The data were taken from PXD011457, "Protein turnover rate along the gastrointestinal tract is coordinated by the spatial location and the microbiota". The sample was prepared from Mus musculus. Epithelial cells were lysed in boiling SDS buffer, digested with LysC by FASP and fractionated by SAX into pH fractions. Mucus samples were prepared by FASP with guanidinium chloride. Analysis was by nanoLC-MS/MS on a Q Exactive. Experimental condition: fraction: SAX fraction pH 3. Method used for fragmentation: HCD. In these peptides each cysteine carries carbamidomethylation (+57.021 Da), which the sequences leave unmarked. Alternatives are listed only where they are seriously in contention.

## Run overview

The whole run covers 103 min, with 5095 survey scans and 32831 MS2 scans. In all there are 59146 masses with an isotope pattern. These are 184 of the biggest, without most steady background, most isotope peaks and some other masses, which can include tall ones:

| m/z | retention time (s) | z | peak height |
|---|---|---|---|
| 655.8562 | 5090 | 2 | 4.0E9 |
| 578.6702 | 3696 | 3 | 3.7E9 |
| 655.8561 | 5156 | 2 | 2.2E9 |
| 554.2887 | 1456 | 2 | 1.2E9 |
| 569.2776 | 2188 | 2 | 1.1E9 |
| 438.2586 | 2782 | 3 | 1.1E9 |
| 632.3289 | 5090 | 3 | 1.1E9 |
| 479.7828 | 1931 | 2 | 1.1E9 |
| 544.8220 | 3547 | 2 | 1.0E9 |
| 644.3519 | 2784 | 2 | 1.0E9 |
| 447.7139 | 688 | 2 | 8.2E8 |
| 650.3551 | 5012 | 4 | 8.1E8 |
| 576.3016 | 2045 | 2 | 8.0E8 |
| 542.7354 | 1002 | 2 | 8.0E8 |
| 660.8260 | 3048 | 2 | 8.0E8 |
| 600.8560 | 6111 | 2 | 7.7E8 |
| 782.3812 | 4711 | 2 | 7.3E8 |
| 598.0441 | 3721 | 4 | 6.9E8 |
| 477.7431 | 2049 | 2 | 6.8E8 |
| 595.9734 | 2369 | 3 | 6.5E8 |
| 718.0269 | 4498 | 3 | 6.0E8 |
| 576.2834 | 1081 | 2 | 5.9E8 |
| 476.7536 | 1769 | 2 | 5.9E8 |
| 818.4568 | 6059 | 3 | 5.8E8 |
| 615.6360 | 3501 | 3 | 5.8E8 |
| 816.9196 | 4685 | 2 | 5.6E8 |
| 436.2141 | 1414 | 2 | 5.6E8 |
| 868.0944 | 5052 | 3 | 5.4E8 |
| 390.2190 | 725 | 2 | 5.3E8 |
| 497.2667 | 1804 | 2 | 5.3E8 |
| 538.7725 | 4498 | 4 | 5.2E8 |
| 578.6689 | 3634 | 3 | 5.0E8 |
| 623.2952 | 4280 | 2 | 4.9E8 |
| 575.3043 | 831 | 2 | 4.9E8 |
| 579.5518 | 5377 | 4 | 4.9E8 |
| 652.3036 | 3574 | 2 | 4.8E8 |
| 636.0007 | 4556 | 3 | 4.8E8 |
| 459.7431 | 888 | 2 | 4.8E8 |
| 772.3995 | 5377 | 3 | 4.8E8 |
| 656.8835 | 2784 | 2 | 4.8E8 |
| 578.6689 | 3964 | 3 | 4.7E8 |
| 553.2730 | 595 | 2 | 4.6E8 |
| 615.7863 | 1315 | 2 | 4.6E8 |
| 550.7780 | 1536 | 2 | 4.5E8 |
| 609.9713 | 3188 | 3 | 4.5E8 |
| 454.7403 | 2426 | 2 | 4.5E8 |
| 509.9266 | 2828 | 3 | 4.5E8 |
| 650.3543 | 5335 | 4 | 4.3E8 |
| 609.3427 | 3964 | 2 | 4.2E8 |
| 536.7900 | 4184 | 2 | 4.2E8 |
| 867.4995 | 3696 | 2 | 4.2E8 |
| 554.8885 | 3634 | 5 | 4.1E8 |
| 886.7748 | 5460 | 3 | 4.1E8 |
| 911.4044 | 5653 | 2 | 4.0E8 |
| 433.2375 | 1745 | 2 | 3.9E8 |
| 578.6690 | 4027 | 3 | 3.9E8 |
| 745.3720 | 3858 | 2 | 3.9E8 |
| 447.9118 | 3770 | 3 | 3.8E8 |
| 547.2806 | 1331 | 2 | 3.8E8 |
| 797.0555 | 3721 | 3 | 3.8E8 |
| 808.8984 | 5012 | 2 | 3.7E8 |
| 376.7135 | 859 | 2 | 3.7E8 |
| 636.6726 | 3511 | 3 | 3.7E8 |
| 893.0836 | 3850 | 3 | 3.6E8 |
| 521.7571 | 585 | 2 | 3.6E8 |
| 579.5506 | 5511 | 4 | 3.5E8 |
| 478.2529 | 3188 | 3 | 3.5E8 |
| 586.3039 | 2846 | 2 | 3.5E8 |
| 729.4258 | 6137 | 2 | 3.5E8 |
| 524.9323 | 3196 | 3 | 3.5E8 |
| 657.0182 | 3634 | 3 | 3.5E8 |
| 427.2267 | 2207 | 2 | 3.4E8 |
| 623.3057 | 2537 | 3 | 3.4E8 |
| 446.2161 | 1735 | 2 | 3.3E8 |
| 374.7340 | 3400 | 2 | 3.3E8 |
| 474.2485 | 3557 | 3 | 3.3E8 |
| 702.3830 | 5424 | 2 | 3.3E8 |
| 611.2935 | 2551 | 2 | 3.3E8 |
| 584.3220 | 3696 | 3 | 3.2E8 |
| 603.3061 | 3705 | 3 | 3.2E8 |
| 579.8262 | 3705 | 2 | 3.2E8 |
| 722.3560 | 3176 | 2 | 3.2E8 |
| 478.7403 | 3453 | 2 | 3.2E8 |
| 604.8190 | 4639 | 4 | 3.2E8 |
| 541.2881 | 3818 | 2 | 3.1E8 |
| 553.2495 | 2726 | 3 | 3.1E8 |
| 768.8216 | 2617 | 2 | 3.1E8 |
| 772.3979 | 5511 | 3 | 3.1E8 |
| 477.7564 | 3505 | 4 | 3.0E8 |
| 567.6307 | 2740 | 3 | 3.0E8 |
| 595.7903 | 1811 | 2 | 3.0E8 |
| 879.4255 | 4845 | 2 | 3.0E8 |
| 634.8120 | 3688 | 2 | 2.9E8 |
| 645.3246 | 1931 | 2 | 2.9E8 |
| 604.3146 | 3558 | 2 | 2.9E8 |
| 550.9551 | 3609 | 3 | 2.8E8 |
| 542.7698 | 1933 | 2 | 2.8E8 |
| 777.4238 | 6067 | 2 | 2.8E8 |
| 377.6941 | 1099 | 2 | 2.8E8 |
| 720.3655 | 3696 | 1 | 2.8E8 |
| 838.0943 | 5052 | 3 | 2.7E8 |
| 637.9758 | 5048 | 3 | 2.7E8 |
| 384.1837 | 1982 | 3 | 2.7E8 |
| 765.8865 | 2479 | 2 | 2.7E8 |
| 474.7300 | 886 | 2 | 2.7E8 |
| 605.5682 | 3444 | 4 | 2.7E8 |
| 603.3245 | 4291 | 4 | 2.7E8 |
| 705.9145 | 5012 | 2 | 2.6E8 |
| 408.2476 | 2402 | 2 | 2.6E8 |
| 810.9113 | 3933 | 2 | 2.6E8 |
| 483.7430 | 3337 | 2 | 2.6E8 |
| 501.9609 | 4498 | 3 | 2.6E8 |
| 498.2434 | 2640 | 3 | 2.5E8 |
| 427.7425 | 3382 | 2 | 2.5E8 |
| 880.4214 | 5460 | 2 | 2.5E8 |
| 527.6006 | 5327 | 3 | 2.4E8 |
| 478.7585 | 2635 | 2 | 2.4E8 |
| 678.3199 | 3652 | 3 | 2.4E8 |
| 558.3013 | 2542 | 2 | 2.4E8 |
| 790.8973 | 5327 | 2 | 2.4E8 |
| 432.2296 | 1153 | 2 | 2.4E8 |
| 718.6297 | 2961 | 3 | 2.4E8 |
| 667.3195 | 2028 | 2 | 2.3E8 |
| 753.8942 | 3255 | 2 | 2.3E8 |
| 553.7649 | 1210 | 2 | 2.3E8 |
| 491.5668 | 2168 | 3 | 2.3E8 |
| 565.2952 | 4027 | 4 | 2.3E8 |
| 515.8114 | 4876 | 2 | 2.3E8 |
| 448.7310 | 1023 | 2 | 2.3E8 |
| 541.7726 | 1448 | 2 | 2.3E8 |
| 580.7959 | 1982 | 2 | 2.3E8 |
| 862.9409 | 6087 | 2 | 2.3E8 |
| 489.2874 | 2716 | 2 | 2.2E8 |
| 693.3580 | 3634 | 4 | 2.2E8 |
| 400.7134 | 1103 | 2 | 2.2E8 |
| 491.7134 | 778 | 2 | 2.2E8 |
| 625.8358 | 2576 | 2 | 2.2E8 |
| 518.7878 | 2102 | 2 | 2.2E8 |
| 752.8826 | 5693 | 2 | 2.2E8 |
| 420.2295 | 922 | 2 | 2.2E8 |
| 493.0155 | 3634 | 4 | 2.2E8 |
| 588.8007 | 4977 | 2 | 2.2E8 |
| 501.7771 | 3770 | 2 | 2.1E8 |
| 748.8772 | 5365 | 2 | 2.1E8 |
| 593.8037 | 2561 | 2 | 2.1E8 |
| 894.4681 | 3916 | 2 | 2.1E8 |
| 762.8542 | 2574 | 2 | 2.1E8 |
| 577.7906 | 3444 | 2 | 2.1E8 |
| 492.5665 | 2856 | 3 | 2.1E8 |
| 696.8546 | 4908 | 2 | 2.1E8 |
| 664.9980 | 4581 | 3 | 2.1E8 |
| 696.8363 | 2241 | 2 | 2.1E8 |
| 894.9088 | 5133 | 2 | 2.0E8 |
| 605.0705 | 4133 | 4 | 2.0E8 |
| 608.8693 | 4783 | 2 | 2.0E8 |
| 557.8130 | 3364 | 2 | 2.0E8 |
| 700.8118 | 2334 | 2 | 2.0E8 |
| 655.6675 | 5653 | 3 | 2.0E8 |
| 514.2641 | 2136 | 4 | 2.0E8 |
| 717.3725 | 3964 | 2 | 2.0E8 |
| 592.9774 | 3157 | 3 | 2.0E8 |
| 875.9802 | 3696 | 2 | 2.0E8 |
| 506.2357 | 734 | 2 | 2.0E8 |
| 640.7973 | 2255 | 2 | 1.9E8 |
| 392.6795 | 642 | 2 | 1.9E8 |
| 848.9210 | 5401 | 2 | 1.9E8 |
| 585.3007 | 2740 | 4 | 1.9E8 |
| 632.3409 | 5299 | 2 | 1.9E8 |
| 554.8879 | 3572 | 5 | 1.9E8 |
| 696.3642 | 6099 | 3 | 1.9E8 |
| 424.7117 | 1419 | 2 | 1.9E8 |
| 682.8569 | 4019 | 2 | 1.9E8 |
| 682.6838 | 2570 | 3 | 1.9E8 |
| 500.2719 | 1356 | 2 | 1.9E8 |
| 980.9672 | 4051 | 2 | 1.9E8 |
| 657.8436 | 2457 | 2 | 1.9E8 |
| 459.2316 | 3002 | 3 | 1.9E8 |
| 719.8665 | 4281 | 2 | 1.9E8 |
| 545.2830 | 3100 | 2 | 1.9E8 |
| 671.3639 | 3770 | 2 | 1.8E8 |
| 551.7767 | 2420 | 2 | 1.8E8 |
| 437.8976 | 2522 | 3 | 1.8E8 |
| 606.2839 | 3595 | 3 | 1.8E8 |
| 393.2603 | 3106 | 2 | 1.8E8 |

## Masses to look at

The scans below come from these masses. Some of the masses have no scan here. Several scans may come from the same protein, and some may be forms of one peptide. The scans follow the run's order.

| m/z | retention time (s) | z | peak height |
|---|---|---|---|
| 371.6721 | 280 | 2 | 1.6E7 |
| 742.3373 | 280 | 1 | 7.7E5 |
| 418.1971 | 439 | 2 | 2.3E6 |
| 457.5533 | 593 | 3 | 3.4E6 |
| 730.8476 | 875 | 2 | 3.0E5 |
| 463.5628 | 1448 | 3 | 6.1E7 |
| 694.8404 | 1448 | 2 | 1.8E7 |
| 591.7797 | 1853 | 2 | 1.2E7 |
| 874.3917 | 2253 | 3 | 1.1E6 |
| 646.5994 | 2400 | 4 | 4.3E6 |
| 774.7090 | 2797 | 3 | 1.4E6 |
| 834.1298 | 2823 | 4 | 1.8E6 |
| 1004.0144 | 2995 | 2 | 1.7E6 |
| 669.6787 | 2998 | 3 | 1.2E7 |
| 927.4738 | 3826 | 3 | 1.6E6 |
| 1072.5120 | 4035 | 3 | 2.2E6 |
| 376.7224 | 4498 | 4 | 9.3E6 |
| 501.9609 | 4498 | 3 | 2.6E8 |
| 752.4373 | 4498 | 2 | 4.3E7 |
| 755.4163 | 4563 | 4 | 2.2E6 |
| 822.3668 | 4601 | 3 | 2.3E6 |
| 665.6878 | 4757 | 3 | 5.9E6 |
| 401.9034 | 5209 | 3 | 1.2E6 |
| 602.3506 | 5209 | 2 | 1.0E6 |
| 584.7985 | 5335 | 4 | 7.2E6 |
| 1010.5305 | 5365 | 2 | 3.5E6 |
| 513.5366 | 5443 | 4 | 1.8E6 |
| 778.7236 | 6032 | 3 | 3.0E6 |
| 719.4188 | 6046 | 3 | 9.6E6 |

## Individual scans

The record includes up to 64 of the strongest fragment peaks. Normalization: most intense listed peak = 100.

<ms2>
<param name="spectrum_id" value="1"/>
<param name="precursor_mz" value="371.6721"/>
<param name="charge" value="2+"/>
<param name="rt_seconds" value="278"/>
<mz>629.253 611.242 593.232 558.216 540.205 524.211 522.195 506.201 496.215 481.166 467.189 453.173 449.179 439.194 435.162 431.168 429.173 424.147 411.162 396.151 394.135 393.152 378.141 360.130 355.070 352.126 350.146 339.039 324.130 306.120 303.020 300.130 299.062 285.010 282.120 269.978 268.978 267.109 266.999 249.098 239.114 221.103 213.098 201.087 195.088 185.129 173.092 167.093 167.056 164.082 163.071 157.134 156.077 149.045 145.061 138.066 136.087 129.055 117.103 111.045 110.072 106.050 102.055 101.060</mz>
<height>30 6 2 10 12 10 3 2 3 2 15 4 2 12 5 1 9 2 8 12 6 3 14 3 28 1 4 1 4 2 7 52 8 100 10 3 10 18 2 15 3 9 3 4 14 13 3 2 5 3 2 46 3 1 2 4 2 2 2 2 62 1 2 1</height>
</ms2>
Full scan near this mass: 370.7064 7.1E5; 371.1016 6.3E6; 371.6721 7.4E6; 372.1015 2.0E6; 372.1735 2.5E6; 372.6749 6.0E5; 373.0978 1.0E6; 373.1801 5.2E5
Ranked matches:
1. LAEEHGS (99%)
Source protein: ATP synthase F(1) complex catalytic subunit beta, mitochondrial (Atp5f1b, P56480)
Peak assignments:
110.072  imm H
300.130  y3+
157.134  a2+
629.253  y6+
267.109  internal EH
249.098  internal EH-H2O
467.189  internal AEEH
378.141  internal EEH-H2O
195.088  internal HG
185.129  b2+
396.151  internal EEH
540.205  y5-H2O+
282.120  y3-H2O+
558.216  y5+
429.173  y4+
411.162  y4-H2O+
611.242  y6-H2O+
453.173  internal EEHG
201.087  internal AE
324.130  internal EHG
239.114  internal EH-CO
173.092  internal AE-CO
102.055  imm E
306.120  internal EHG-H2O
163.071  y2+
145.061  y2-H2O+
167.093  internal HG-CO
106.050  y1+

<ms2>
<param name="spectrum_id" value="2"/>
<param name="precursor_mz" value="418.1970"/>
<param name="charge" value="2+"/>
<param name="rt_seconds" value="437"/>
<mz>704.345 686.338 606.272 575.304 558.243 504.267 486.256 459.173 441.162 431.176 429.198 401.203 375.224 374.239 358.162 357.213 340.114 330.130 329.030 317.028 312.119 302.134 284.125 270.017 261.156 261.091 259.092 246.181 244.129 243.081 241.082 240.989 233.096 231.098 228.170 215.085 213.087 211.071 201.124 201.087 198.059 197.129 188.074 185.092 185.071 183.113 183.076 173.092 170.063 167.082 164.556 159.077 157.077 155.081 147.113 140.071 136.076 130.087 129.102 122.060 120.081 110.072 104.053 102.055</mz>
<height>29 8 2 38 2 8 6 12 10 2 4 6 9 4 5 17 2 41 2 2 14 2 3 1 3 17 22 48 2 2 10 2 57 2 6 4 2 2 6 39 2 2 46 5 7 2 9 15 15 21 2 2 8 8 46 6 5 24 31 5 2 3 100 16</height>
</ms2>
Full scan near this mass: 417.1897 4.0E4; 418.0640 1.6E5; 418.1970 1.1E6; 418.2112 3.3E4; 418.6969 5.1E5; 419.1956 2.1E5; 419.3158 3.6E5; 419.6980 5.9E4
Ranked matches:
1. MEAEEVK (99%)
Source protein: High mobility group nucleosome-binding domain-containing protein 5 (Hmgn5, Q9JL35)
Peak assignments:
104.053  imm M
233.096  a2+
246.181  y2+
147.113  y1+
330.130  internal EAE
201.087  internal EA
575.304  y5+
129.102  y1-H2O+
704.345  y6+
130.087  y1-NH3+
259.092  internal EE
261.091  b2+
357.213  y3-H2O+
102.055  imm E
173.092  internal EA-CO
312.119  internal EAE-H2O
459.173  internal EAEE
241.082  internal EE-H2O
183.076  internal EA-H2O
375.224  y3+
686.338  y6-H2O+
504.267  y4+
486.256  y4-H2O+
228.170  y2-H2O+
358.162  internal EEV
429.198  internal AEEV
243.081  b2-H2O+
231.098  internal EE-CO

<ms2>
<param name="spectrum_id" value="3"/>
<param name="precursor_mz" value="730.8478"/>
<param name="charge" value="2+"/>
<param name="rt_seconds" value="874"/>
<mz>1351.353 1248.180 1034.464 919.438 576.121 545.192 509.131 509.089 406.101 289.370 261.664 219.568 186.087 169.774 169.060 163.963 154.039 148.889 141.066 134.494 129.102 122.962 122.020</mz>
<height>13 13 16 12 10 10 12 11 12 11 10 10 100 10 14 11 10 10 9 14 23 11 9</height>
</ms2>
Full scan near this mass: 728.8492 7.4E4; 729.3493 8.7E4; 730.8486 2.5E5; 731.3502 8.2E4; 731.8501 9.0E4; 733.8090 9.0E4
Ranked matches:
1. ANIQDVEKDEDGK (90%)
Source protein: High mobility group nucleosome-binding domain-containing protein 5 (Hmgn5, Q9JL35)
Peak assignments:
186.087  b2+
129.102  y1-H2O+
1034.464  y9+
169.060  b2-NH3+
919.438  y8+

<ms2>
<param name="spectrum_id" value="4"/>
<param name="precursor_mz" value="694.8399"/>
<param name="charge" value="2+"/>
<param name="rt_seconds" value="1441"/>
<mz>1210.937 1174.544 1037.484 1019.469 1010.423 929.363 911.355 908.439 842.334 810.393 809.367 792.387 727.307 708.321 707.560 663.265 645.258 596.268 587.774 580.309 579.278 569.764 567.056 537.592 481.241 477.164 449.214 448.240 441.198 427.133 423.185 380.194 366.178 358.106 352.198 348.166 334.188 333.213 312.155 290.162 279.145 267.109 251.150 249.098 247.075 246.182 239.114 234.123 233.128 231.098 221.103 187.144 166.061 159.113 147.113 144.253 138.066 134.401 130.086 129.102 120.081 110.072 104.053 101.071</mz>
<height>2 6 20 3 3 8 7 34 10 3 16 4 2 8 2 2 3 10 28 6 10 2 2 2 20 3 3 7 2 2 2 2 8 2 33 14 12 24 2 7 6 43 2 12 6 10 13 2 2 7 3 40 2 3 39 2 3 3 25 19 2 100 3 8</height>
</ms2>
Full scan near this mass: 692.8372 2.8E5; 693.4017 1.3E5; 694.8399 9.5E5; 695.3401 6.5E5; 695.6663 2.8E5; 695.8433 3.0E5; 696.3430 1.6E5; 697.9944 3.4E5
Ranked matches:
1. TIHEVTEMDSVK (99%)
Source protein: Epiplakin (Eppk1, Q8R0W0)
Peak assignments:
110.072  imm H
267.109  internal HE
187.144  a2+
147.113  y1+
908.439  y8+
352.198  b3+
587.774  y10++
130.086  y1-NH3+
333.213  y3+
1037.484  y9+
481.241  b4+
129.102  y1-H2O+
809.367  y7+
348.166  internal HEV-H2O
239.114  internal HE-CO
249.098  internal HE-H2O
334.188  b3-H2O+
579.278  y5+
246.182  y2+
366.178  internal HEV
708.321  y6+
231.098  internal TE
448.240  y4+
247.075  internal MD
580.309  b5+
1174.544  y10+
792.387  b7-H2O+
477.164  internal TEMD
810.393  b7+
104.053  imm M
1019.469  y9-H2O+
251.150  internal IH
380.194  internal IHE

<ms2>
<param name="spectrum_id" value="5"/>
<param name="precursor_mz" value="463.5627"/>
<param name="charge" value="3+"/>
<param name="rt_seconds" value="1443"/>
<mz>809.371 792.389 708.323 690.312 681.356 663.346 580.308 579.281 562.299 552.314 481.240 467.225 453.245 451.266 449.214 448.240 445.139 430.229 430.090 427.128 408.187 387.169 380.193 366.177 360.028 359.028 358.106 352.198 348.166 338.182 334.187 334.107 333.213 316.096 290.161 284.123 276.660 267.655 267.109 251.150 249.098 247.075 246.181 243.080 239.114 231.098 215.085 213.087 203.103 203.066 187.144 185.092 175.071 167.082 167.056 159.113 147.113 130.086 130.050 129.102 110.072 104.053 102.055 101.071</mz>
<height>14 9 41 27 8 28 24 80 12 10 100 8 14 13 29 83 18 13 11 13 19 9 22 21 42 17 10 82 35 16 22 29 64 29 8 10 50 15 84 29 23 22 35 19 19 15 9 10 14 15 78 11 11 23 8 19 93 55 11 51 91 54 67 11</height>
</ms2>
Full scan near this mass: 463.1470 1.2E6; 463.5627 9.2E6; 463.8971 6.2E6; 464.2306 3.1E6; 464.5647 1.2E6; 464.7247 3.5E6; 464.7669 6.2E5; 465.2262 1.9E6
Same neutral mass as scan 4, in a different charge state and at about the same time. The peaks in common include that scan's b5+, y1+, y2+, y3+, y4+, y5+, y6+ and y7+.
Ranked matches:
1. TIHEVTEMDSVK (99%)
Source protein: Epiplakin (Eppk1, Q8R0W0)
Peak assignments:
481.240  b4+
147.113  y1+
110.072  imm H
267.109  internal HE
448.240  y4+
352.198  b3+
579.281  y5+
187.144  a2+
102.055  imm E
333.213  y3+
130.086  y1-NH3+
104.053  imm M
129.102  y1-H2O+
708.323  y6+
348.166  internal HEV-H2O
246.181  y2+
251.150  internal IH
334.107  internal MDS
316.096  internal MDS-H2O
663.346  b6-H2O+
690.312  y6-H2O+
580.308  b5+
249.098  internal HE-H2O
380.193  internal IHE
334.187  b3-H2O+
247.075  internal MD
366.177  internal HEV
239.114  internal HE-CO
231.098  internal TE
203.066  internal DS
453.245  a4+
203.103  internal TE-CO
809.371  y7+
430.229  y4-H2O+
562.299  b5-H2O+
175.071  internal DS-CO
213.087  internal TE-H2O
552.314  a5+
792.389  b7-H2O+
681.356  b6+
467.225  internal HEVT

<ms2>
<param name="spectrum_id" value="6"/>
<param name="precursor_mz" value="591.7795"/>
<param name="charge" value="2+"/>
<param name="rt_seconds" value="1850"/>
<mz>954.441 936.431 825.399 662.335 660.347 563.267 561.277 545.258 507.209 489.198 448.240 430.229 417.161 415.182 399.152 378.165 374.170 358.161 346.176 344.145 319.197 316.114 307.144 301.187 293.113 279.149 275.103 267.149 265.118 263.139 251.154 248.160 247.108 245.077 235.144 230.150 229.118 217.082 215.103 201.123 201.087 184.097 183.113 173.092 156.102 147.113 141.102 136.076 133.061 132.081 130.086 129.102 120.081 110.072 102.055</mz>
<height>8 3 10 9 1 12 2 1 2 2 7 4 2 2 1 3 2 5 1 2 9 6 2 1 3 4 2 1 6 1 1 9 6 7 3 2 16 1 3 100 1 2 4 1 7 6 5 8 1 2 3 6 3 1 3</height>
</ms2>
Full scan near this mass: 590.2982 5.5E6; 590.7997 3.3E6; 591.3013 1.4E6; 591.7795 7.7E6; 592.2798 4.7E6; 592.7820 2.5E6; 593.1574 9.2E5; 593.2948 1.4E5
Ranked matches:
1. DIEYVDEATK (99%)
Source protein: Epiplakin (Eppk1, Q8R0W0)
Peak assignments:
201.123  a2+
229.118  b2+
563.267  y5+
825.399  y7+
248.160  y2+
319.197  y3+
662.335  y6+
954.441  y8+
136.076  imm Y
448.240  y4+
245.077  internal DE
129.102  y1-H2O+
147.113  y1+
265.118  internal EY-CO
316.114  internal DEA
358.161  b3+
430.229  y4-H2O+
102.055  imm E
293.113  internal EY
936.431  y8-H2O+
215.103  internal VD
130.086  y1-NH3+
235.144  internal YV-CO
378.165  internal YVD
344.145  internal VDE
230.150  y2-H2O+
417.161  internal DEAT
275.103  internal EY-H2O
415.182  internal VDEA
507.209  internal EYVD
173.092  internal AT
263.139  internal YV
301.187  y3-H2O+
545.258  y5-H2O+
201.087  internal EA
217.082  internal DE-CO

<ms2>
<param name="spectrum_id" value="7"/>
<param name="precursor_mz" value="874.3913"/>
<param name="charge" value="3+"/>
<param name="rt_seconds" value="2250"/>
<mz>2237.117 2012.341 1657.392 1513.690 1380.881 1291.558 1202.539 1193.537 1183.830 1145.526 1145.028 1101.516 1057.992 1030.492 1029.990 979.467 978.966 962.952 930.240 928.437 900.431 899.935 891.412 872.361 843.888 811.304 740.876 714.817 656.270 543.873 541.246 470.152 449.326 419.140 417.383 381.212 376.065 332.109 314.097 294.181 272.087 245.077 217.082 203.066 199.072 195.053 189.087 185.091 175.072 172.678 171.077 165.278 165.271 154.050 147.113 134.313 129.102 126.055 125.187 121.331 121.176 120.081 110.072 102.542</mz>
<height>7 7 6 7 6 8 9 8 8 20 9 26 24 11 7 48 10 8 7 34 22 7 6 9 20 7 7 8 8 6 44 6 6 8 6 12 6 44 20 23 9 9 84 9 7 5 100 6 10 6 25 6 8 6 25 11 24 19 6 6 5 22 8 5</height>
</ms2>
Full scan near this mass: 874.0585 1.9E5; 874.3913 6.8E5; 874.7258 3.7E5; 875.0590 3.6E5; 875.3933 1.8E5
Ranked matches:
1. SEDSSGTTGLSGLHRTYSQDCSFK as its M+1 isotope (99%)
Source protein: Protein polybromo-1 (Pbrm1, Q8BSQ9)
Peak assignments:
189.087  a2+
217.082  b2+
979.467  y17++ 13C
541.246  y4+
332.109  b3+
928.437  y16++
1101.516  y20++
147.113  y1+
1057.992  y19++
129.102  y1-H2O+
294.181  y2+
900.431  y15++ 13C
120.081  imm F
314.097  b3-H2O+
1145.526  y21++ 13C
381.212  y3+
978.966  y17++
175.072  internal SS
245.077  internal ED
1145.028  y21++
203.066  internal DS
1202.539  y22++
656.270  y5+
1193.537  y22-H2O++
1291.558  y10+
110.072  imm H
419.140  b4+
714.817  y11++
899.935  y15++
199.072  b2-H2O+
891.412  y15-NH3++

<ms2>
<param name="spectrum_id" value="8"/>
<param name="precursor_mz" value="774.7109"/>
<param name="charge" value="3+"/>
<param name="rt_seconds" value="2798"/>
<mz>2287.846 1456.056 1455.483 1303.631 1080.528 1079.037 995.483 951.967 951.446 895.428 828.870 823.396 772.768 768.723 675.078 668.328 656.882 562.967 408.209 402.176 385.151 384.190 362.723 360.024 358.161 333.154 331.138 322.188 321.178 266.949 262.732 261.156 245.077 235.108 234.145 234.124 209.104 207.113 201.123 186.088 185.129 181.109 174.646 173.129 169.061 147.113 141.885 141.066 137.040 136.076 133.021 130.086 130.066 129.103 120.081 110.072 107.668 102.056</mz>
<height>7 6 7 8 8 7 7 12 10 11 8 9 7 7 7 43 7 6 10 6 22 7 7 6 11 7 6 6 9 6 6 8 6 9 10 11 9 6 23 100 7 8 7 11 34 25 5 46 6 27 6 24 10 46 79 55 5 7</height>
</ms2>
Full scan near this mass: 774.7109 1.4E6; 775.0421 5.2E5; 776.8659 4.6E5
Ranked matches:
1. ANFSLEDIQHSKGPEPYSSSK as its M+1 isotope (45%)
2. ANFSLEDIQ(deam)HSKGPEPYSSSK (40%)
The extra dalton could be deamidation or an isotope peak.
Source protein: 3-keto-steroid reductase/17-beta-hydroxysteroid dehydrogenase 7 (Hsd17b7, O88736)
Peak assignments for the first candidate:
186.088  b2+
120.081  imm F
110.072  imm H
129.103  y1-H2O+
668.328  y6+
169.061  b2-NH3+
136.076  imm Y
147.113  y1+
130.086  y1-NH3+
201.123  internal SL
173.129  internal SL-CO
358.161  internal LED
951.446  y9+
234.145  y2+
408.209  y4+
321.178  y3+
235.108  internal FS
1303.631  y12+
333.154  b3+
102.056  imm E
402.176  b4-H2O+
245.077  internal ED
207.113  internal FS-CO

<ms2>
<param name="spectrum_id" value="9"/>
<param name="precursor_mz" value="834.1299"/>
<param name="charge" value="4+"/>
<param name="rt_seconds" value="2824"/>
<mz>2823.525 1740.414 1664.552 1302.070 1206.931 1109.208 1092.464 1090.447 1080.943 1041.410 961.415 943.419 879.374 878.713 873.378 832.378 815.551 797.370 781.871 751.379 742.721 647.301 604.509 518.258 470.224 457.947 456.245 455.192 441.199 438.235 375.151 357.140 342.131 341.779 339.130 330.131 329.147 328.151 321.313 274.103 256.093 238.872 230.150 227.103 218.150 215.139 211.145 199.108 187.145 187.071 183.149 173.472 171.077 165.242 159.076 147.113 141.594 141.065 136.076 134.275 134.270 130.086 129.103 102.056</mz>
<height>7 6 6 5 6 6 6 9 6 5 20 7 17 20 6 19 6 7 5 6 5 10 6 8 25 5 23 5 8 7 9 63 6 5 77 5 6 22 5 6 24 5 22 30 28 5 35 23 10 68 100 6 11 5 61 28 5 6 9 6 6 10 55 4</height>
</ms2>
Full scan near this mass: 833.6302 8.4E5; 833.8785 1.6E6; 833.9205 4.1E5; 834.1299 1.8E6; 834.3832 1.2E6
Ranked matches:
1. DASTIPIPETKPEDVKDECNMENAENGEAK as its M+2 isotope (80%)
2. DASTIPIPETKPEDVKDECN(deam)MENAENGEAK as its M+1 isotope (10%)
The extra dalton could be deamidation or an isotope peak.
Source protein: High mobility group nucleosome-binding domain-containing protein 5 (Hmgn5, Q9JL35)
Peak assignments for the first candidate:
183.149  internal IP-CO
187.071  b2+
357.140  b4-H2O+
159.076  a2+
129.103  y1-H2O+
211.145  internal IP
227.103  internal PE
147.113  y1+
218.150  y2+
470.224  b5-H2O+
256.093  b3-H2O+
199.108  internal PE-CO
456.245  internal PETK
328.151  internal PET
230.150  internal TK
878.713  y23+++
961.415  y9+
832.378  y8+
187.145  internal TI-CO
130.086  y1-NH3+
647.301  y6+
375.151  b4+
518.258  y5+
441.199  internal PEDV
943.419  y9-H2O+
1080.943  y19-H2O++
1092.464  y10+
342.131  internal PED
274.103  b3+
215.139  internal TI
102.056  imm E

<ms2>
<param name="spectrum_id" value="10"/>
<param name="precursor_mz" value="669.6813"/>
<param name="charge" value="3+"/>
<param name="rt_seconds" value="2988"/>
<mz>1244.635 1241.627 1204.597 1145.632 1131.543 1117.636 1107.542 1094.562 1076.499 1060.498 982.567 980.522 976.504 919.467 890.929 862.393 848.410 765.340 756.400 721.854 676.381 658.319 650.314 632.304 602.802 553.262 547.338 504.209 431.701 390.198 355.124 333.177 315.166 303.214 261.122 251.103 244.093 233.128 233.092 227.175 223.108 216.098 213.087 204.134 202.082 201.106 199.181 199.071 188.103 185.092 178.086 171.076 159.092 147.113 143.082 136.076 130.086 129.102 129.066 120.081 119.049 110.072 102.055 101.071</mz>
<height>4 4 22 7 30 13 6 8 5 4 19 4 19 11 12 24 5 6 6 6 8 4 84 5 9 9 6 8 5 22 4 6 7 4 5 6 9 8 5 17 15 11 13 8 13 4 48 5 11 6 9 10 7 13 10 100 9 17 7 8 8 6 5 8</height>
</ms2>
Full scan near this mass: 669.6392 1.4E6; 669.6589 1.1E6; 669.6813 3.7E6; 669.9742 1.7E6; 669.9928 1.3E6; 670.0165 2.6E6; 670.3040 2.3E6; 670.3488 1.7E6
Ranked matches:
1. LLAAERAVTGYPDPYGGEK (99%)
Source protein: Epiplakin (Eppk1, Q8R0W0)
Peak assignments:
136.076  imm Y
650.314  y6+
199.181  a2+
862.393  y8+
390.198  y4+
982.567  b10+
227.175  b2+
129.102  y1-H2O+
147.113  y1+
1117.636  a11+
213.087  internal PD
890.929  y17++
143.082  internal AA
244.093  internal GGE
130.086  y1-NH3+
553.262  y5+
504.209  internal PYGGE
233.128  internal YP-CO
315.166  y3-H2O+
1145.632  b11+
185.092  internal PD-CO
765.340  y7+
333.177  y3+
431.701  y8++
632.304  y6-H2O+
261.122  internal YP
102.055  imm E
Further peaks fit a co-eluting peptide: NTSEQDQPMGGWEMIRK/3 at m/z 669.64, with b2+ 216.098, y2+ 303.214, y4+ 547.338, y5+ 676.381, y8+ 976.504, y9+ 1107.542, y10+ 1204.597

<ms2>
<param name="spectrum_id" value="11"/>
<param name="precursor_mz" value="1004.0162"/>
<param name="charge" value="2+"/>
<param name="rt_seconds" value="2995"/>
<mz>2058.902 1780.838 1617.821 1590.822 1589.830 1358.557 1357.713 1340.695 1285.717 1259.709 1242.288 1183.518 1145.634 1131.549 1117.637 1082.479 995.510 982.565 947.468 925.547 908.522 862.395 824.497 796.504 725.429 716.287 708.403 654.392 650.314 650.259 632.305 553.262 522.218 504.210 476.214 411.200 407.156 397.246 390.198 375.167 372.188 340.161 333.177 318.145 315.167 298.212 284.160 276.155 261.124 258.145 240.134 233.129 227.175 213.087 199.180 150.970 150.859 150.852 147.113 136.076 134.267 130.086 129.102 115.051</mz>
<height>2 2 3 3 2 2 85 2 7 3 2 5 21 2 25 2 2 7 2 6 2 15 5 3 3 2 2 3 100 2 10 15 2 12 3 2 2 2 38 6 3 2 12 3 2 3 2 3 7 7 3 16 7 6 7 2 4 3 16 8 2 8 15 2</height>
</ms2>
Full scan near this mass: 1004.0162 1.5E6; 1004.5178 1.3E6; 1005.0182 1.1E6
The same neutral mass as scan 10, at another charge and at about the same time. Shared peaks include scan 10's b10+, b11+, y1+, y3+, y4+, y5+, y6+ and y8+.
Ranked matches:
1. LLAAERAVTGYPDPYGGEK (99%)
Source protein: Epiplakin (Eppk1, Q8R0W0)
Peak assignments:
650.314  y6+
1357.713  b13+
390.198  y4+
1117.637  a11+
1145.634  b11+
147.113  y1+
233.129  internal YP-CO
129.102  y1-H2O+
553.262  y5+
862.395  y8+
333.177  y3+
504.210  internal PYGGE
632.305  y6-H2O+
130.086  y1-NH3+
136.076  imm Y
982.565  b10+
227.175  b2+
261.124  internal YP
199.180  a2+
258.145  y2-H2O+
375.167  internal PYGG
925.547  b9+
213.087  internal PD
824.497  b8+
1183.518  y11+
276.155  y2+
1617.821  b15+
318.145  internal GYP
654.392  b6+
298.212  b3+
725.429  b7+
1590.822  a15+ 13C
796.504  a8+
372.188  y4-H2O+
1340.695  b13-NH3+
1780.838  y17+
115.051  internal GG
407.156  internal YGGE
1082.479  y10+
708.403  b7-NH3+
1589.830  a15+
947.468  y18++
908.522  b9-NH3+
315.167  y3-H2O+

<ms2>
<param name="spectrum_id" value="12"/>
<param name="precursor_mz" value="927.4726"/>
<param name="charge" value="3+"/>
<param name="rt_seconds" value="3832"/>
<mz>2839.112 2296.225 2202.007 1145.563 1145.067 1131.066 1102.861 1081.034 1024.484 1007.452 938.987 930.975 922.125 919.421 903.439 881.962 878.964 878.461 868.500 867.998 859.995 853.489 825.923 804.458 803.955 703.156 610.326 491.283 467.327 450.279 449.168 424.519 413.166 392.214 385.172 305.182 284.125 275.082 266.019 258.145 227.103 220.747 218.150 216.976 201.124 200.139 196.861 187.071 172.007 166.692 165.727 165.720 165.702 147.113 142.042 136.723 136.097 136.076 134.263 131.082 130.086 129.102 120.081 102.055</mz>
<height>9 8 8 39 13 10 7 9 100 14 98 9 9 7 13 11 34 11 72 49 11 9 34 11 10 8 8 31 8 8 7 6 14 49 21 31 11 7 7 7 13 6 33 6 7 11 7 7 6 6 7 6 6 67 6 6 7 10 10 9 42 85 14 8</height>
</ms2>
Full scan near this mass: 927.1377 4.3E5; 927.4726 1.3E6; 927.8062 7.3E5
Ranked matches:
1. RLQNFSYDQRELVLNPEGEVSSAK as its M+1 isotope (90%)
Source protein: RNA-binding protein 12 (Rbm12, Q8R4X3)
Peak assignments:
1024.484  b8+
938.987  b15++
129.102  y1-H2O+
147.113  y1+
392.214  y4+
130.086  y1-NH3+
1145.563  b19++ 13C
878.964  y16++ 13C
218.150  y2+
491.283  y5+
305.182  y3+
413.166  internal PEGE
1007.452  b8-NH3+
120.081  imm F
1145.067  b19++
227.103  internal PE
903.439  y9+
284.125  internal PEG
878.461  y16++
200.139  y2-H2O+
881.962  b14++
136.076  imm Y
102.055  imm E
187.071  internal EG
201.124  y2-NH3+

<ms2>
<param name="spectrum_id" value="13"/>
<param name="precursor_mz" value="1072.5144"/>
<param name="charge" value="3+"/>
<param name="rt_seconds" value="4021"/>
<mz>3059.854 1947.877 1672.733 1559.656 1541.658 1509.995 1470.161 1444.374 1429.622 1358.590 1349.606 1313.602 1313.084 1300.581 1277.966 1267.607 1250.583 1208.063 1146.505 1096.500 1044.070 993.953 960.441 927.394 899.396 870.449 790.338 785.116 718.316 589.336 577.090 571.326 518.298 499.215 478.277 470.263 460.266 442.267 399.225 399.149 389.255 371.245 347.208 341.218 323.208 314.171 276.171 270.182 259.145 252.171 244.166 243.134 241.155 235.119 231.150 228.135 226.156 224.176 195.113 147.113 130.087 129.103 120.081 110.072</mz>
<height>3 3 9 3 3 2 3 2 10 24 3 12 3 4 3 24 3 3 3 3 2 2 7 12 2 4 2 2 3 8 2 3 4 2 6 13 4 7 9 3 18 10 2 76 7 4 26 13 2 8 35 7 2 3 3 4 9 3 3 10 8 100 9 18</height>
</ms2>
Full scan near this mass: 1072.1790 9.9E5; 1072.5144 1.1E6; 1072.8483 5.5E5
Ranked matches: unknown

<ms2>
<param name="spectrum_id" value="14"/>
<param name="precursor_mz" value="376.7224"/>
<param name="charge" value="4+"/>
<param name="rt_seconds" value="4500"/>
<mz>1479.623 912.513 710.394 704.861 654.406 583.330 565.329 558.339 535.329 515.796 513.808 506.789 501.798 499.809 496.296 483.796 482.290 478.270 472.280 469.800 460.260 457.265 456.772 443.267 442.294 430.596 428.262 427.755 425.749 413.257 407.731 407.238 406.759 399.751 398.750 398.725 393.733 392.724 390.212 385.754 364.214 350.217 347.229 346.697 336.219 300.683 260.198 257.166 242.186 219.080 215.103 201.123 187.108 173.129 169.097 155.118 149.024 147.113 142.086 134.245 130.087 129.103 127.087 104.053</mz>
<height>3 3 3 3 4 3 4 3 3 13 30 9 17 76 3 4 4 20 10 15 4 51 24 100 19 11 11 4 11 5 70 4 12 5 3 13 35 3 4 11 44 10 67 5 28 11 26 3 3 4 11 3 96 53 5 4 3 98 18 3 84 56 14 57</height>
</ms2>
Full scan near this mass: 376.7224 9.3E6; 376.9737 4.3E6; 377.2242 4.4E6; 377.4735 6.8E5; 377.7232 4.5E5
Ranked matches:
1. DVSRLRSVLMSLK (99%)
Source protein: Clathrin light chain B (Cltb, Q6IRU5)
Peak assignments:
147.113  y1+
187.108  a2+
130.087  y1-NH3+
407.731  b7++
347.229  y3+
104.053  imm M
129.103  y1-H2O+
173.129  internal SL-CO
457.265  b8++
364.214  b6++
513.808  b9++
260.198  y2+
478.270  y4+
398.725  b7-H2O++
215.103  b2+
430.596  y11+++
460.260  y4-H2O+
219.080  internal MS
242.186  y2-H2O+
710.394  b6-NH3+
201.123  internal SL

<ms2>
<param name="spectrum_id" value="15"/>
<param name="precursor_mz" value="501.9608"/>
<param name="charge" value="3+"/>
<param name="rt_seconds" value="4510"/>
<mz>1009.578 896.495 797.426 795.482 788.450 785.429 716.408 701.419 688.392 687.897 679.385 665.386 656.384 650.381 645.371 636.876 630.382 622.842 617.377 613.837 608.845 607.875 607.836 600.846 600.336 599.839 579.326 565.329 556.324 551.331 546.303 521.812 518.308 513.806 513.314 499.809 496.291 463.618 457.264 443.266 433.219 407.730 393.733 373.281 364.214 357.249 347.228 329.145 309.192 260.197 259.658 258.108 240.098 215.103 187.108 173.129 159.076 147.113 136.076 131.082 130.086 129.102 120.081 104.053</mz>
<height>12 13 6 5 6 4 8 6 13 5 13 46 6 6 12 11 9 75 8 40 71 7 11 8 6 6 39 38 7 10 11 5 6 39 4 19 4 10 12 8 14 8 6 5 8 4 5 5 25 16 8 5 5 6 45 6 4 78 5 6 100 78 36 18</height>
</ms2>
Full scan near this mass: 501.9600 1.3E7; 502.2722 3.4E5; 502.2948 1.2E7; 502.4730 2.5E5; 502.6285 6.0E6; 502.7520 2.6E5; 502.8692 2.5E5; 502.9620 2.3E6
Same neutral mass as scan 14, at another charge and at about the same time. Shared peaks include that scan's b2+, b6++, b7++, b8++, b9++, y1+, y2+ and y3+.
Ranked matches:
1. DVSRLRSVLMSLK (99%)
Source protein: Clathrin light chain B (Cltb, Q6IRU5)
Peak assignments:
130.086  y1-NH3+
129.102  y1-H2O+
147.113  y1+
622.842  b11++
187.108  a2+
613.837  b11-H2O++
579.326  b10++
513.806  b9++
104.053  imm M
260.197  y2+
679.385  b12++
896.495  b8-NH3+
457.264  b8++
1009.578  b9-NH3+
636.876  y11-NH3++
463.618  y12+++
364.214  b6++
407.730  b7++
215.103  b2+
797.426  b7-NH3+
347.228  y3+

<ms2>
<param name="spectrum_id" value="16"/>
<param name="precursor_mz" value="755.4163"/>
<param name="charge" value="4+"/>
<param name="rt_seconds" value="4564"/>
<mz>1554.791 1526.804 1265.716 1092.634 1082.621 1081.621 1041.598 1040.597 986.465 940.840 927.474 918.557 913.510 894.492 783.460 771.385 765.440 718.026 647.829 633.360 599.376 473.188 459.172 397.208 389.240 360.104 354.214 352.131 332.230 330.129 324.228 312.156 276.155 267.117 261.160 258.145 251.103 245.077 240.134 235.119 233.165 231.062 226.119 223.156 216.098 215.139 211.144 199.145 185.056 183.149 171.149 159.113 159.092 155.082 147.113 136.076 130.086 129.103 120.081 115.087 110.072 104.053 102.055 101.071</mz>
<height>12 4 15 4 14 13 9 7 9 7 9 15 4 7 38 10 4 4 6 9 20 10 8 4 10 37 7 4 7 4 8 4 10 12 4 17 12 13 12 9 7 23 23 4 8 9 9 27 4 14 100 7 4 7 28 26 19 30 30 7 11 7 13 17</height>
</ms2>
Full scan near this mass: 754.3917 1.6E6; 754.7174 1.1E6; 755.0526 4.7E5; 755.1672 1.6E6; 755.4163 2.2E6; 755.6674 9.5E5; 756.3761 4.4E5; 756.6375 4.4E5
Ranked matches:
1. VVDDEIYYFRKPIIPQKEPSPLLEK as its M+2 isotope (90%)
Source protein: Protein polybromo-1 (Pbrm1, Q8BSQ9)
Peak assignments:
171.149  a2+
783.460  y7+
360.104  internal DDE
120.081  imm F
129.103  y1-H2O+
147.113  y1+
199.145  b2+
136.076  imm Y
226.119  internal PQ
231.062  internal DD
599.376  y5+
130.086  y1-NH3+
258.145  y2-H2O+
101.071  imm Q
1265.716  y11+
183.149  internal PI-CO
245.077  internal DE
102.055  imm E
473.188  internal DDEI
389.240  y3+
276.155  y2+
211.144  internal PI
633.360  y11++
1041.598  y9+ 13C
459.172  internal VDDE
324.228  internal PII
354.214  internal PQK
1040.597  y9+
894.492  y8-H2O+
330.129  internal VDD

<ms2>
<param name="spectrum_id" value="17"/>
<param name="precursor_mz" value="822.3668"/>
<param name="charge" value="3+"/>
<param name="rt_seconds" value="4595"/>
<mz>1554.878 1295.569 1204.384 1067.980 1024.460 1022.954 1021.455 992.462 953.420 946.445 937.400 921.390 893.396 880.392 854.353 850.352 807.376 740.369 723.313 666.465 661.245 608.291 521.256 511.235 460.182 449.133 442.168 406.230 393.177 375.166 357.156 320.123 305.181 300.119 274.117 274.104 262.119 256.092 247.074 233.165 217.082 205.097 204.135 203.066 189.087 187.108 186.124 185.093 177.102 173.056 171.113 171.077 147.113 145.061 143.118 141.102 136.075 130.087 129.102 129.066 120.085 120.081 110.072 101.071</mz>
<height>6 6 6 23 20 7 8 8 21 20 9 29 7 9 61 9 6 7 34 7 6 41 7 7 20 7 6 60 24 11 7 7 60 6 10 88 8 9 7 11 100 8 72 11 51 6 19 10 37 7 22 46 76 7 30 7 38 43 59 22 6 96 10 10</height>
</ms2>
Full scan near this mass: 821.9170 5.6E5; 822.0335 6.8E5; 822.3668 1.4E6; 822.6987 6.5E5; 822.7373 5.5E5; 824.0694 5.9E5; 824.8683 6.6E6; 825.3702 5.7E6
Ranked matches:
1. TDGFGIDTCRSMVAVMDSDTTGK as its M+1 isotope (99%)
Source protein: Calpain small subunit 1 (Capns1, O88456)
Peak assignments:
217.082  b2+
120.081  imm F
274.104  b3+
147.113  y1+
204.135  y2+
854.353  y8+
406.230  y4+
305.181  y3+
129.102  y1-H2O+
189.087  a2+
130.087  y1-NH3+
608.291  y6+
177.102  internal GF-CO
723.313  y7+
143.118  internal GI-CO
171.113  internal GI
953.420  y9+
1024.460  y10+
460.182  b5-H2O+
186.124  y2-H2O+
203.066  internal DS
256.092  b3-H2O+
937.400  y17++
262.119  internal GFG
205.097  internal GF
173.056  internal DG
449.133  internal MDSD
320.123  internal DGF
521.256  y5+
247.074  internal MD
145.061  internal DG-CO
187.108  y2-NH3+

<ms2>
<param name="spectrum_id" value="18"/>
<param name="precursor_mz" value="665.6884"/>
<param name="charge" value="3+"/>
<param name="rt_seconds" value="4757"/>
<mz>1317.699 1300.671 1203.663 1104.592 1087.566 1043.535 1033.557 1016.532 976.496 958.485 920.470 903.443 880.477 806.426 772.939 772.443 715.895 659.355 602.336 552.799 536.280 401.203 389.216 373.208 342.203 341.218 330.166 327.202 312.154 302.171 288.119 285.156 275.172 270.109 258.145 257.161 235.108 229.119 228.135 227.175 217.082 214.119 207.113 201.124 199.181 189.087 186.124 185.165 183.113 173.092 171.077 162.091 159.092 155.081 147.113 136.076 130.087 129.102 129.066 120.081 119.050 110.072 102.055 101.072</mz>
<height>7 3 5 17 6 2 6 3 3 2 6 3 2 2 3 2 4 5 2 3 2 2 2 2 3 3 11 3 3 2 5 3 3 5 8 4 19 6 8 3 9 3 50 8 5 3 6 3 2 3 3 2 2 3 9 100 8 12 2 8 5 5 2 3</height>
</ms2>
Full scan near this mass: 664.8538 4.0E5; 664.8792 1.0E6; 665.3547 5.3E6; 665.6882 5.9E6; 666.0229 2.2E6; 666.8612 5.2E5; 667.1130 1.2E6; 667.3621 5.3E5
Ranked matches:
1. YATDLLNVALNRNFNQK as its M+1 isotope (99%)
Source protein: 3-keto-steroid reductase/17-beta-hydroxysteroid dehydrogenase 7 (Hsd17b7, O88736)
Peak assignments:
136.076  imm Y
207.113  a2+
235.108  b2+
1104.592  y9+
129.102  y1-H2O+
330.166  internal TDL
217.082  internal TD
147.113  y1+
228.135  internal LN
258.145  y2-NH3+
120.081  imm F
201.124  internal DL-CO
130.087  y1-NH3+
1317.699  y11+
186.124  internal NV-CO
229.119  internal DL
1033.557  y8+
1087.566  y9-NH3+
920.470  y7+
270.109  internal ATD-H2O
288.119  internal ATD
659.355  y11++
199.181  internal LL-CO
1203.663  y10+
715.895  y12++
257.161  y2-H2O+
227.175  internal LL
214.119  internal NV
1300.671  y11-NH3+
1016.532  y8-NH3+
552.799  y9++
772.939  y13++ 13C
173.092  internal AT
285.156  internal NVA
275.172  y2+
312.154  internal TDL-H2O
327.202  internal LNV
155.081  internal AT-H2O
903.443  y7-NH3+
342.203  internal DLL
341.218  internal LLN
101.072  imm Q
189.087  internal TD-CO
389.216  y3+
602.336  y10++
772.443  y13++
806.426  y6+
880.477  y15++
401.203  internal ATDL
536.280  y4+

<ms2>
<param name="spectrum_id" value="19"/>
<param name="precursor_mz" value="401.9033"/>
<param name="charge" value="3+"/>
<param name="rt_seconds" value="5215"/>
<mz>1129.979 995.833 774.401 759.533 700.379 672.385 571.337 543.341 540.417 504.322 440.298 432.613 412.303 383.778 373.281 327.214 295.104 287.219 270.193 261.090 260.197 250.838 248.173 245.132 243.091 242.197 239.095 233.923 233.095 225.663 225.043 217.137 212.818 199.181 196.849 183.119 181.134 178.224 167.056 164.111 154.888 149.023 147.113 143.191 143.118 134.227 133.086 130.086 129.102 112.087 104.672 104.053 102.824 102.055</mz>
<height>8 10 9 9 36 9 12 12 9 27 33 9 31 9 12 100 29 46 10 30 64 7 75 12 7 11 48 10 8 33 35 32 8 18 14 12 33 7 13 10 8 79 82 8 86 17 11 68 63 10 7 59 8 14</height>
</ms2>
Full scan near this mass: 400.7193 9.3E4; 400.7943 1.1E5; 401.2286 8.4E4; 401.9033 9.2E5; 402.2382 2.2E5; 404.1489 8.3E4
Ranked matches:
1. GIRIMEMLLK (99%)
Source protein: PRELI domain-containing protein 2 (Prelid2, Q0VBB0)
Peak assignments:
327.214  b3+
143.118  a2+
147.113  y1+
130.086  y1-NH3+
260.197  y2+
129.102  y1-H2O+
104.053  imm M
700.379  b6+
440.298  b4+
217.137  internal IM-CO
412.303  a4+
261.090  internal ME
504.322  y4+
102.055  imm E
245.132  internal IM
571.337  b5+
373.281  y3+
543.341  a5+
242.197  internal IR-CO
270.193  internal IR
112.087  imm R-NH3
164.111  b3++
672.385  a6+
233.095  internal ME-CO

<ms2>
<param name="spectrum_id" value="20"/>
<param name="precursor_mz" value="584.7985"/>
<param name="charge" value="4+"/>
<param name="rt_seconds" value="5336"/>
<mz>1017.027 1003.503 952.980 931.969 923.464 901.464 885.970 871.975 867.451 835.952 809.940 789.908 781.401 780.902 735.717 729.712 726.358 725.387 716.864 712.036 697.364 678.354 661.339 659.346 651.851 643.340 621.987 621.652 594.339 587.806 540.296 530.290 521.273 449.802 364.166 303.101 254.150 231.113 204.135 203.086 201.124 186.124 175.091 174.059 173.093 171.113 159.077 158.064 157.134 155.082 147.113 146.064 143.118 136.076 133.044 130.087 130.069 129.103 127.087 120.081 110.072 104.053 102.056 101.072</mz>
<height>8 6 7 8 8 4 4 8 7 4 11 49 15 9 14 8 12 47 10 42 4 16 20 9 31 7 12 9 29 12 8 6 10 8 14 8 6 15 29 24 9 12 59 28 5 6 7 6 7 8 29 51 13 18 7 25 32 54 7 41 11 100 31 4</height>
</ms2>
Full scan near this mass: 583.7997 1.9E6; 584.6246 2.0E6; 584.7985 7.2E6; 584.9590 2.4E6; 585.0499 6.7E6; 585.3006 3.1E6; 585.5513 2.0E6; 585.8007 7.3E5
Ranked matches:
1. MATGIEDSELRRTLQSLACGK (99%)
Source protein: Cullin-4A (Cul4a, Q3TCH7)
Peak assignments:
104.053  imm M
175.091  a2+
129.103  y1-H2O+
712.036  y19+++
102.056  imm E
204.135  y2+
147.113  y1+
130.087  y1-NH3+
203.086  b2+
678.354  y18+++
364.166  y3+
735.717  y20+++
186.124  y2-H2O+
621.987  y16+++ 13C
809.940  y14++
659.346  y17+++
621.652  y16+++
1017.027  y18++
923.464  y16-NH3++
931.969  y16++
540.296  y14+++
133.044  imm C(cam)
867.451  y15++
101.072  imm Q

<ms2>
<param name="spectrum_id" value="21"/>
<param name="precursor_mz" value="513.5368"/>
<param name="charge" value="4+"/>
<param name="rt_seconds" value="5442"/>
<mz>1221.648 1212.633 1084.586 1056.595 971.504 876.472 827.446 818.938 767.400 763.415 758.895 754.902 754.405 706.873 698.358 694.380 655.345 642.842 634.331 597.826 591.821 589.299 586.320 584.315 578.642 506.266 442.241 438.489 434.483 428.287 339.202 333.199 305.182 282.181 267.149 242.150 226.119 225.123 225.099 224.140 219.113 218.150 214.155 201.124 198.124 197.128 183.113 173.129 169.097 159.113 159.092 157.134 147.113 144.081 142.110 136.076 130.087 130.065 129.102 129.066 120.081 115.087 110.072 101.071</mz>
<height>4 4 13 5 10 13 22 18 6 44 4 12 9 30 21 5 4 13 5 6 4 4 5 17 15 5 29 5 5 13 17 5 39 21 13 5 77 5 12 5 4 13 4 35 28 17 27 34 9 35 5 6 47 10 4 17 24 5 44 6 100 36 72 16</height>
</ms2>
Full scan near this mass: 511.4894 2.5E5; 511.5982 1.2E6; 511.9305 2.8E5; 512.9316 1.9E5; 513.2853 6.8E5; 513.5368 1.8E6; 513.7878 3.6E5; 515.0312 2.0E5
Ranked matches:
1. ISVPQLQNTVRSWVHSAK as its M+1 isotope (99%)
Source protein: Epiplakin (Eppk1, Q8R0W0)
Peak assignments:
226.119  internal PQ
110.072  imm H
147.113  y1+
129.102  y1-H2O+
763.415  y13++
305.182  y3+
201.124  b2+
173.129  a2+
706.873  y12++
442.241  y4+
198.124  internal PQ-CO
183.113  b2-H2O+
130.087  y1-NH3+
827.446  y14++
698.358  y12-NH3++
282.181  b3-H2O+
818.938  y14-NH3++
197.128  internal VP
584.315  y15+++
339.202  internal PQL
101.071  imm Q
218.150  y2+
642.842  y11++
225.099  internal HS
754.902  y13-NH3++
754.405  y13-H2O++
159.092  imm W
242.150  internal QL
438.489  y15++++
634.331  y11-NH3++
214.155  internal QL-CO

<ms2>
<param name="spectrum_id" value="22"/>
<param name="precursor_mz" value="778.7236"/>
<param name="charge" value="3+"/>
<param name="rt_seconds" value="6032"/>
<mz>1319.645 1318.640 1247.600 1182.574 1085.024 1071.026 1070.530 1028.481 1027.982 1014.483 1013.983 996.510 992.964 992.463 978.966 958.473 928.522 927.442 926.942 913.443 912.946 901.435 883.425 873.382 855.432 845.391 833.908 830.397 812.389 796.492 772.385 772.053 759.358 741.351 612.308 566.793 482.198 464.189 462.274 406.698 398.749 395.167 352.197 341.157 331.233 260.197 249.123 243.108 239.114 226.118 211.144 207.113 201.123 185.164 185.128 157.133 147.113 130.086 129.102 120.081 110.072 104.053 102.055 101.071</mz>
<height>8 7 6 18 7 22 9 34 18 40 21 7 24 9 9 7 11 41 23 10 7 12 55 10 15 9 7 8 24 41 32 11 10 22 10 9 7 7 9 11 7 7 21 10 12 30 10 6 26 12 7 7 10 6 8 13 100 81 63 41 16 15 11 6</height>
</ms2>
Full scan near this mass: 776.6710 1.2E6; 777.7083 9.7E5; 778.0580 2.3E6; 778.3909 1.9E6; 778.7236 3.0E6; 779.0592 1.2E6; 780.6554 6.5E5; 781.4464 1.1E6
Ranked matches: unidentified

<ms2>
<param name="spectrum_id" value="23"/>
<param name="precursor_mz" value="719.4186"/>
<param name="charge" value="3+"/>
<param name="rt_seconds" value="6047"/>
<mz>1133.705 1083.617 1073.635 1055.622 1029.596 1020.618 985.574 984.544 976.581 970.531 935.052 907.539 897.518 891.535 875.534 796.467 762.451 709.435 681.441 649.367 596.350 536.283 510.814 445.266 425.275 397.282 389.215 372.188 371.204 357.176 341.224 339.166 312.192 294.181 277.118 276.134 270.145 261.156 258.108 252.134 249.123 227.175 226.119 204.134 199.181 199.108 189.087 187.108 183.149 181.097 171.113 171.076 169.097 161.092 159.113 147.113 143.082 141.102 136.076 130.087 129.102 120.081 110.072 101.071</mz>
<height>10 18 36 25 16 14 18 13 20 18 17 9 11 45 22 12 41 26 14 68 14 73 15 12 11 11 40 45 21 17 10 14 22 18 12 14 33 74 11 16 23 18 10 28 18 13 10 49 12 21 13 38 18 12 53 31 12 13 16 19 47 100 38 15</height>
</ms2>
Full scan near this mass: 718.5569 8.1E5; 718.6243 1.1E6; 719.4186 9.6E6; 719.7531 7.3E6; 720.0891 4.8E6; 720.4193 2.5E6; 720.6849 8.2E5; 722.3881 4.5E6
Ranked matches:
1. VSTSPLTRQLPTLILFQGGK (99%)
Source protein: Thioredoxin-related transmembrane protein 2 (Tmx2, Q9D710)
Peak assignments:
120.081  imm F
261.156  y3+
536.283  y5+
649.367  y6+
159.113  a2+
187.108  b2+
129.102  y1-H2O+
372.188  y4-NH3+
891.535  y16++
762.451  y7+
389.215  y4+
171.076  internal ST-H2O
1073.635  y10+
270.145  b3-H2O+
147.113  y1+
204.134  y2+
709.435  internal PLTRQL
1055.622  y10-H2O+
875.534  y8+
312.192  internal PLT
181.097  internal PT-H2O
371.204  y4-H2O+
976.581  y9+
130.087  y1-NH3+
227.175  internal LI
294.181  internal PLT-H2O
970.531  b9+
199.181  internal LI-CO
985.574  y18++
169.097  b2-H2O+
1083.617  b10+
357.176  b4-H2O+
935.052  y17++
101.071  imm Q
276.134  internal FQ
596.350  internal PLTRQ
199.108  internal PT
171.113  internal PT-CO
161.092  internal ST-CO
425.275  internal LPTL
189.087  internal ST

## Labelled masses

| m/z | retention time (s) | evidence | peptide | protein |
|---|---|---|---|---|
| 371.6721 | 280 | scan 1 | LAEEHGS | Atp5f1b |
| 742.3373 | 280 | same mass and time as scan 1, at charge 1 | LAEEHGS | Atp5f1b |
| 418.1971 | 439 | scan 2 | MEAEEVK | Hmgn5 |
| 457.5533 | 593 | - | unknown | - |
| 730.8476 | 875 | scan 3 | ANIQDVEKDEDGK | Hmgn5 |
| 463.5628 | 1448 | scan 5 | TIHEVTEMDSVK | Eppk1 |
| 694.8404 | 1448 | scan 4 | TIHEVTEMDSVK | Eppk1 |
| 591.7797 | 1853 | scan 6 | DIEYVDEATK | Eppk1 |
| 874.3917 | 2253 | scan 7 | SEDSSGTTGLSGLHRTYSQDCSFK as its M+1 isotope | Pbrm1 |
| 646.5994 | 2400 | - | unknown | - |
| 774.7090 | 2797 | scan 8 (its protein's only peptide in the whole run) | ANFSLEDIQHSKGPEPYSSSK as its M+1 isotope (uncertain) | Hsd17b7 (rests on one peptide) |
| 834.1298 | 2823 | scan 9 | DASTIPIPETKPEDVKDECNMENAENGEAK as its M+2 isotope (uncertain) | Hmgn5 |
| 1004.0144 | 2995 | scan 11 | LLAAERAVTGYPDPYGGEK | Eppk1 |
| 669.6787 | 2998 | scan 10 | LLAAERAVTGYPDPYGGEK | Eppk1 |
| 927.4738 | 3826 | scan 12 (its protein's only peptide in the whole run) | RLQNFSYDQRELVLNPEGEVSSAK as its M+1 isotope | Rbm12 (rests on one peptide) |
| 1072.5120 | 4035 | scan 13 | unknown | - |
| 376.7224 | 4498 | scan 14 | DVSRLRSVLMSLK | Cltb |
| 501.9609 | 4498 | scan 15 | DVSRLRSVLMSLK | Cltb |
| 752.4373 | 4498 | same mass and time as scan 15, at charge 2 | DVSRLRSVLMSLK | Cltb |
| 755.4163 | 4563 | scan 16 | VVDDEIYYFRKPIIPQKEPSPLLEK as its M+2 isotope | Pbrm1 |
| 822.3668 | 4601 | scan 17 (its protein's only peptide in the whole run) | TDGFGIDTCRSMVAVMDSDTTGK as its M+1 isotope | Capns1 (rests on one peptide) |
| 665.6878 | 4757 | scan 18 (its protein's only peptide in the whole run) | YATDLLNVALNRNFNQK as its M+1 isotope | Hsd17b7 (rests on one peptide) |
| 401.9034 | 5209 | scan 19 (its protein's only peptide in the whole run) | GIRIMEMLLK | Prelid2 (rests on one peptide) |
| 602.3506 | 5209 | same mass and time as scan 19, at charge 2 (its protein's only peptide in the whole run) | GIRIMEMLLK | Prelid2 (rests on one peptide) |
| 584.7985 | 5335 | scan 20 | MATGIEDSELRRTLQSLACGK | Cul4a |
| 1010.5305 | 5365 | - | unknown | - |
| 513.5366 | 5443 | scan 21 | ISVPQLQNTVRSWVHSAK as its M+1 isotope | Eppk1 |
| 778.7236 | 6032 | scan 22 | unknown | - |
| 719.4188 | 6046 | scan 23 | VSTSPLTRQLPTLILFQGGK | Tmx2 |

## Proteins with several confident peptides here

- Scans 2, 3 and 9: 3 peptides of High mobility group nucleosome-binding domain-containing protein 5 (Hmgn5, Q9JL35). These scans cover residues 54-83, 92-98 and 127-139 of its 406 residues.
- Scans 4, 5, 6, 10, 11 and 21: 4 peptides of Epiplakin (Eppk1, Q8R0W0). These scans cover residues 119-137, 1178-1195, 2099-2108 and 2729-2740 of its 6548 residues.
- Scans 7 and 16: 2 peptides of Protein polybromo-1 (Pbrm1, Q8BSQ9). These scans cover residues 931-954 and 1283-1307 of its 1634 residues.
- Scans 8 and 18: 2 peptides of 3-keto-steroid reductase/17-beta-hydroxysteroid dehydrogenase 7 (Hsd17b7, O88736). These scans cover residues 177-214 of its 334 residues.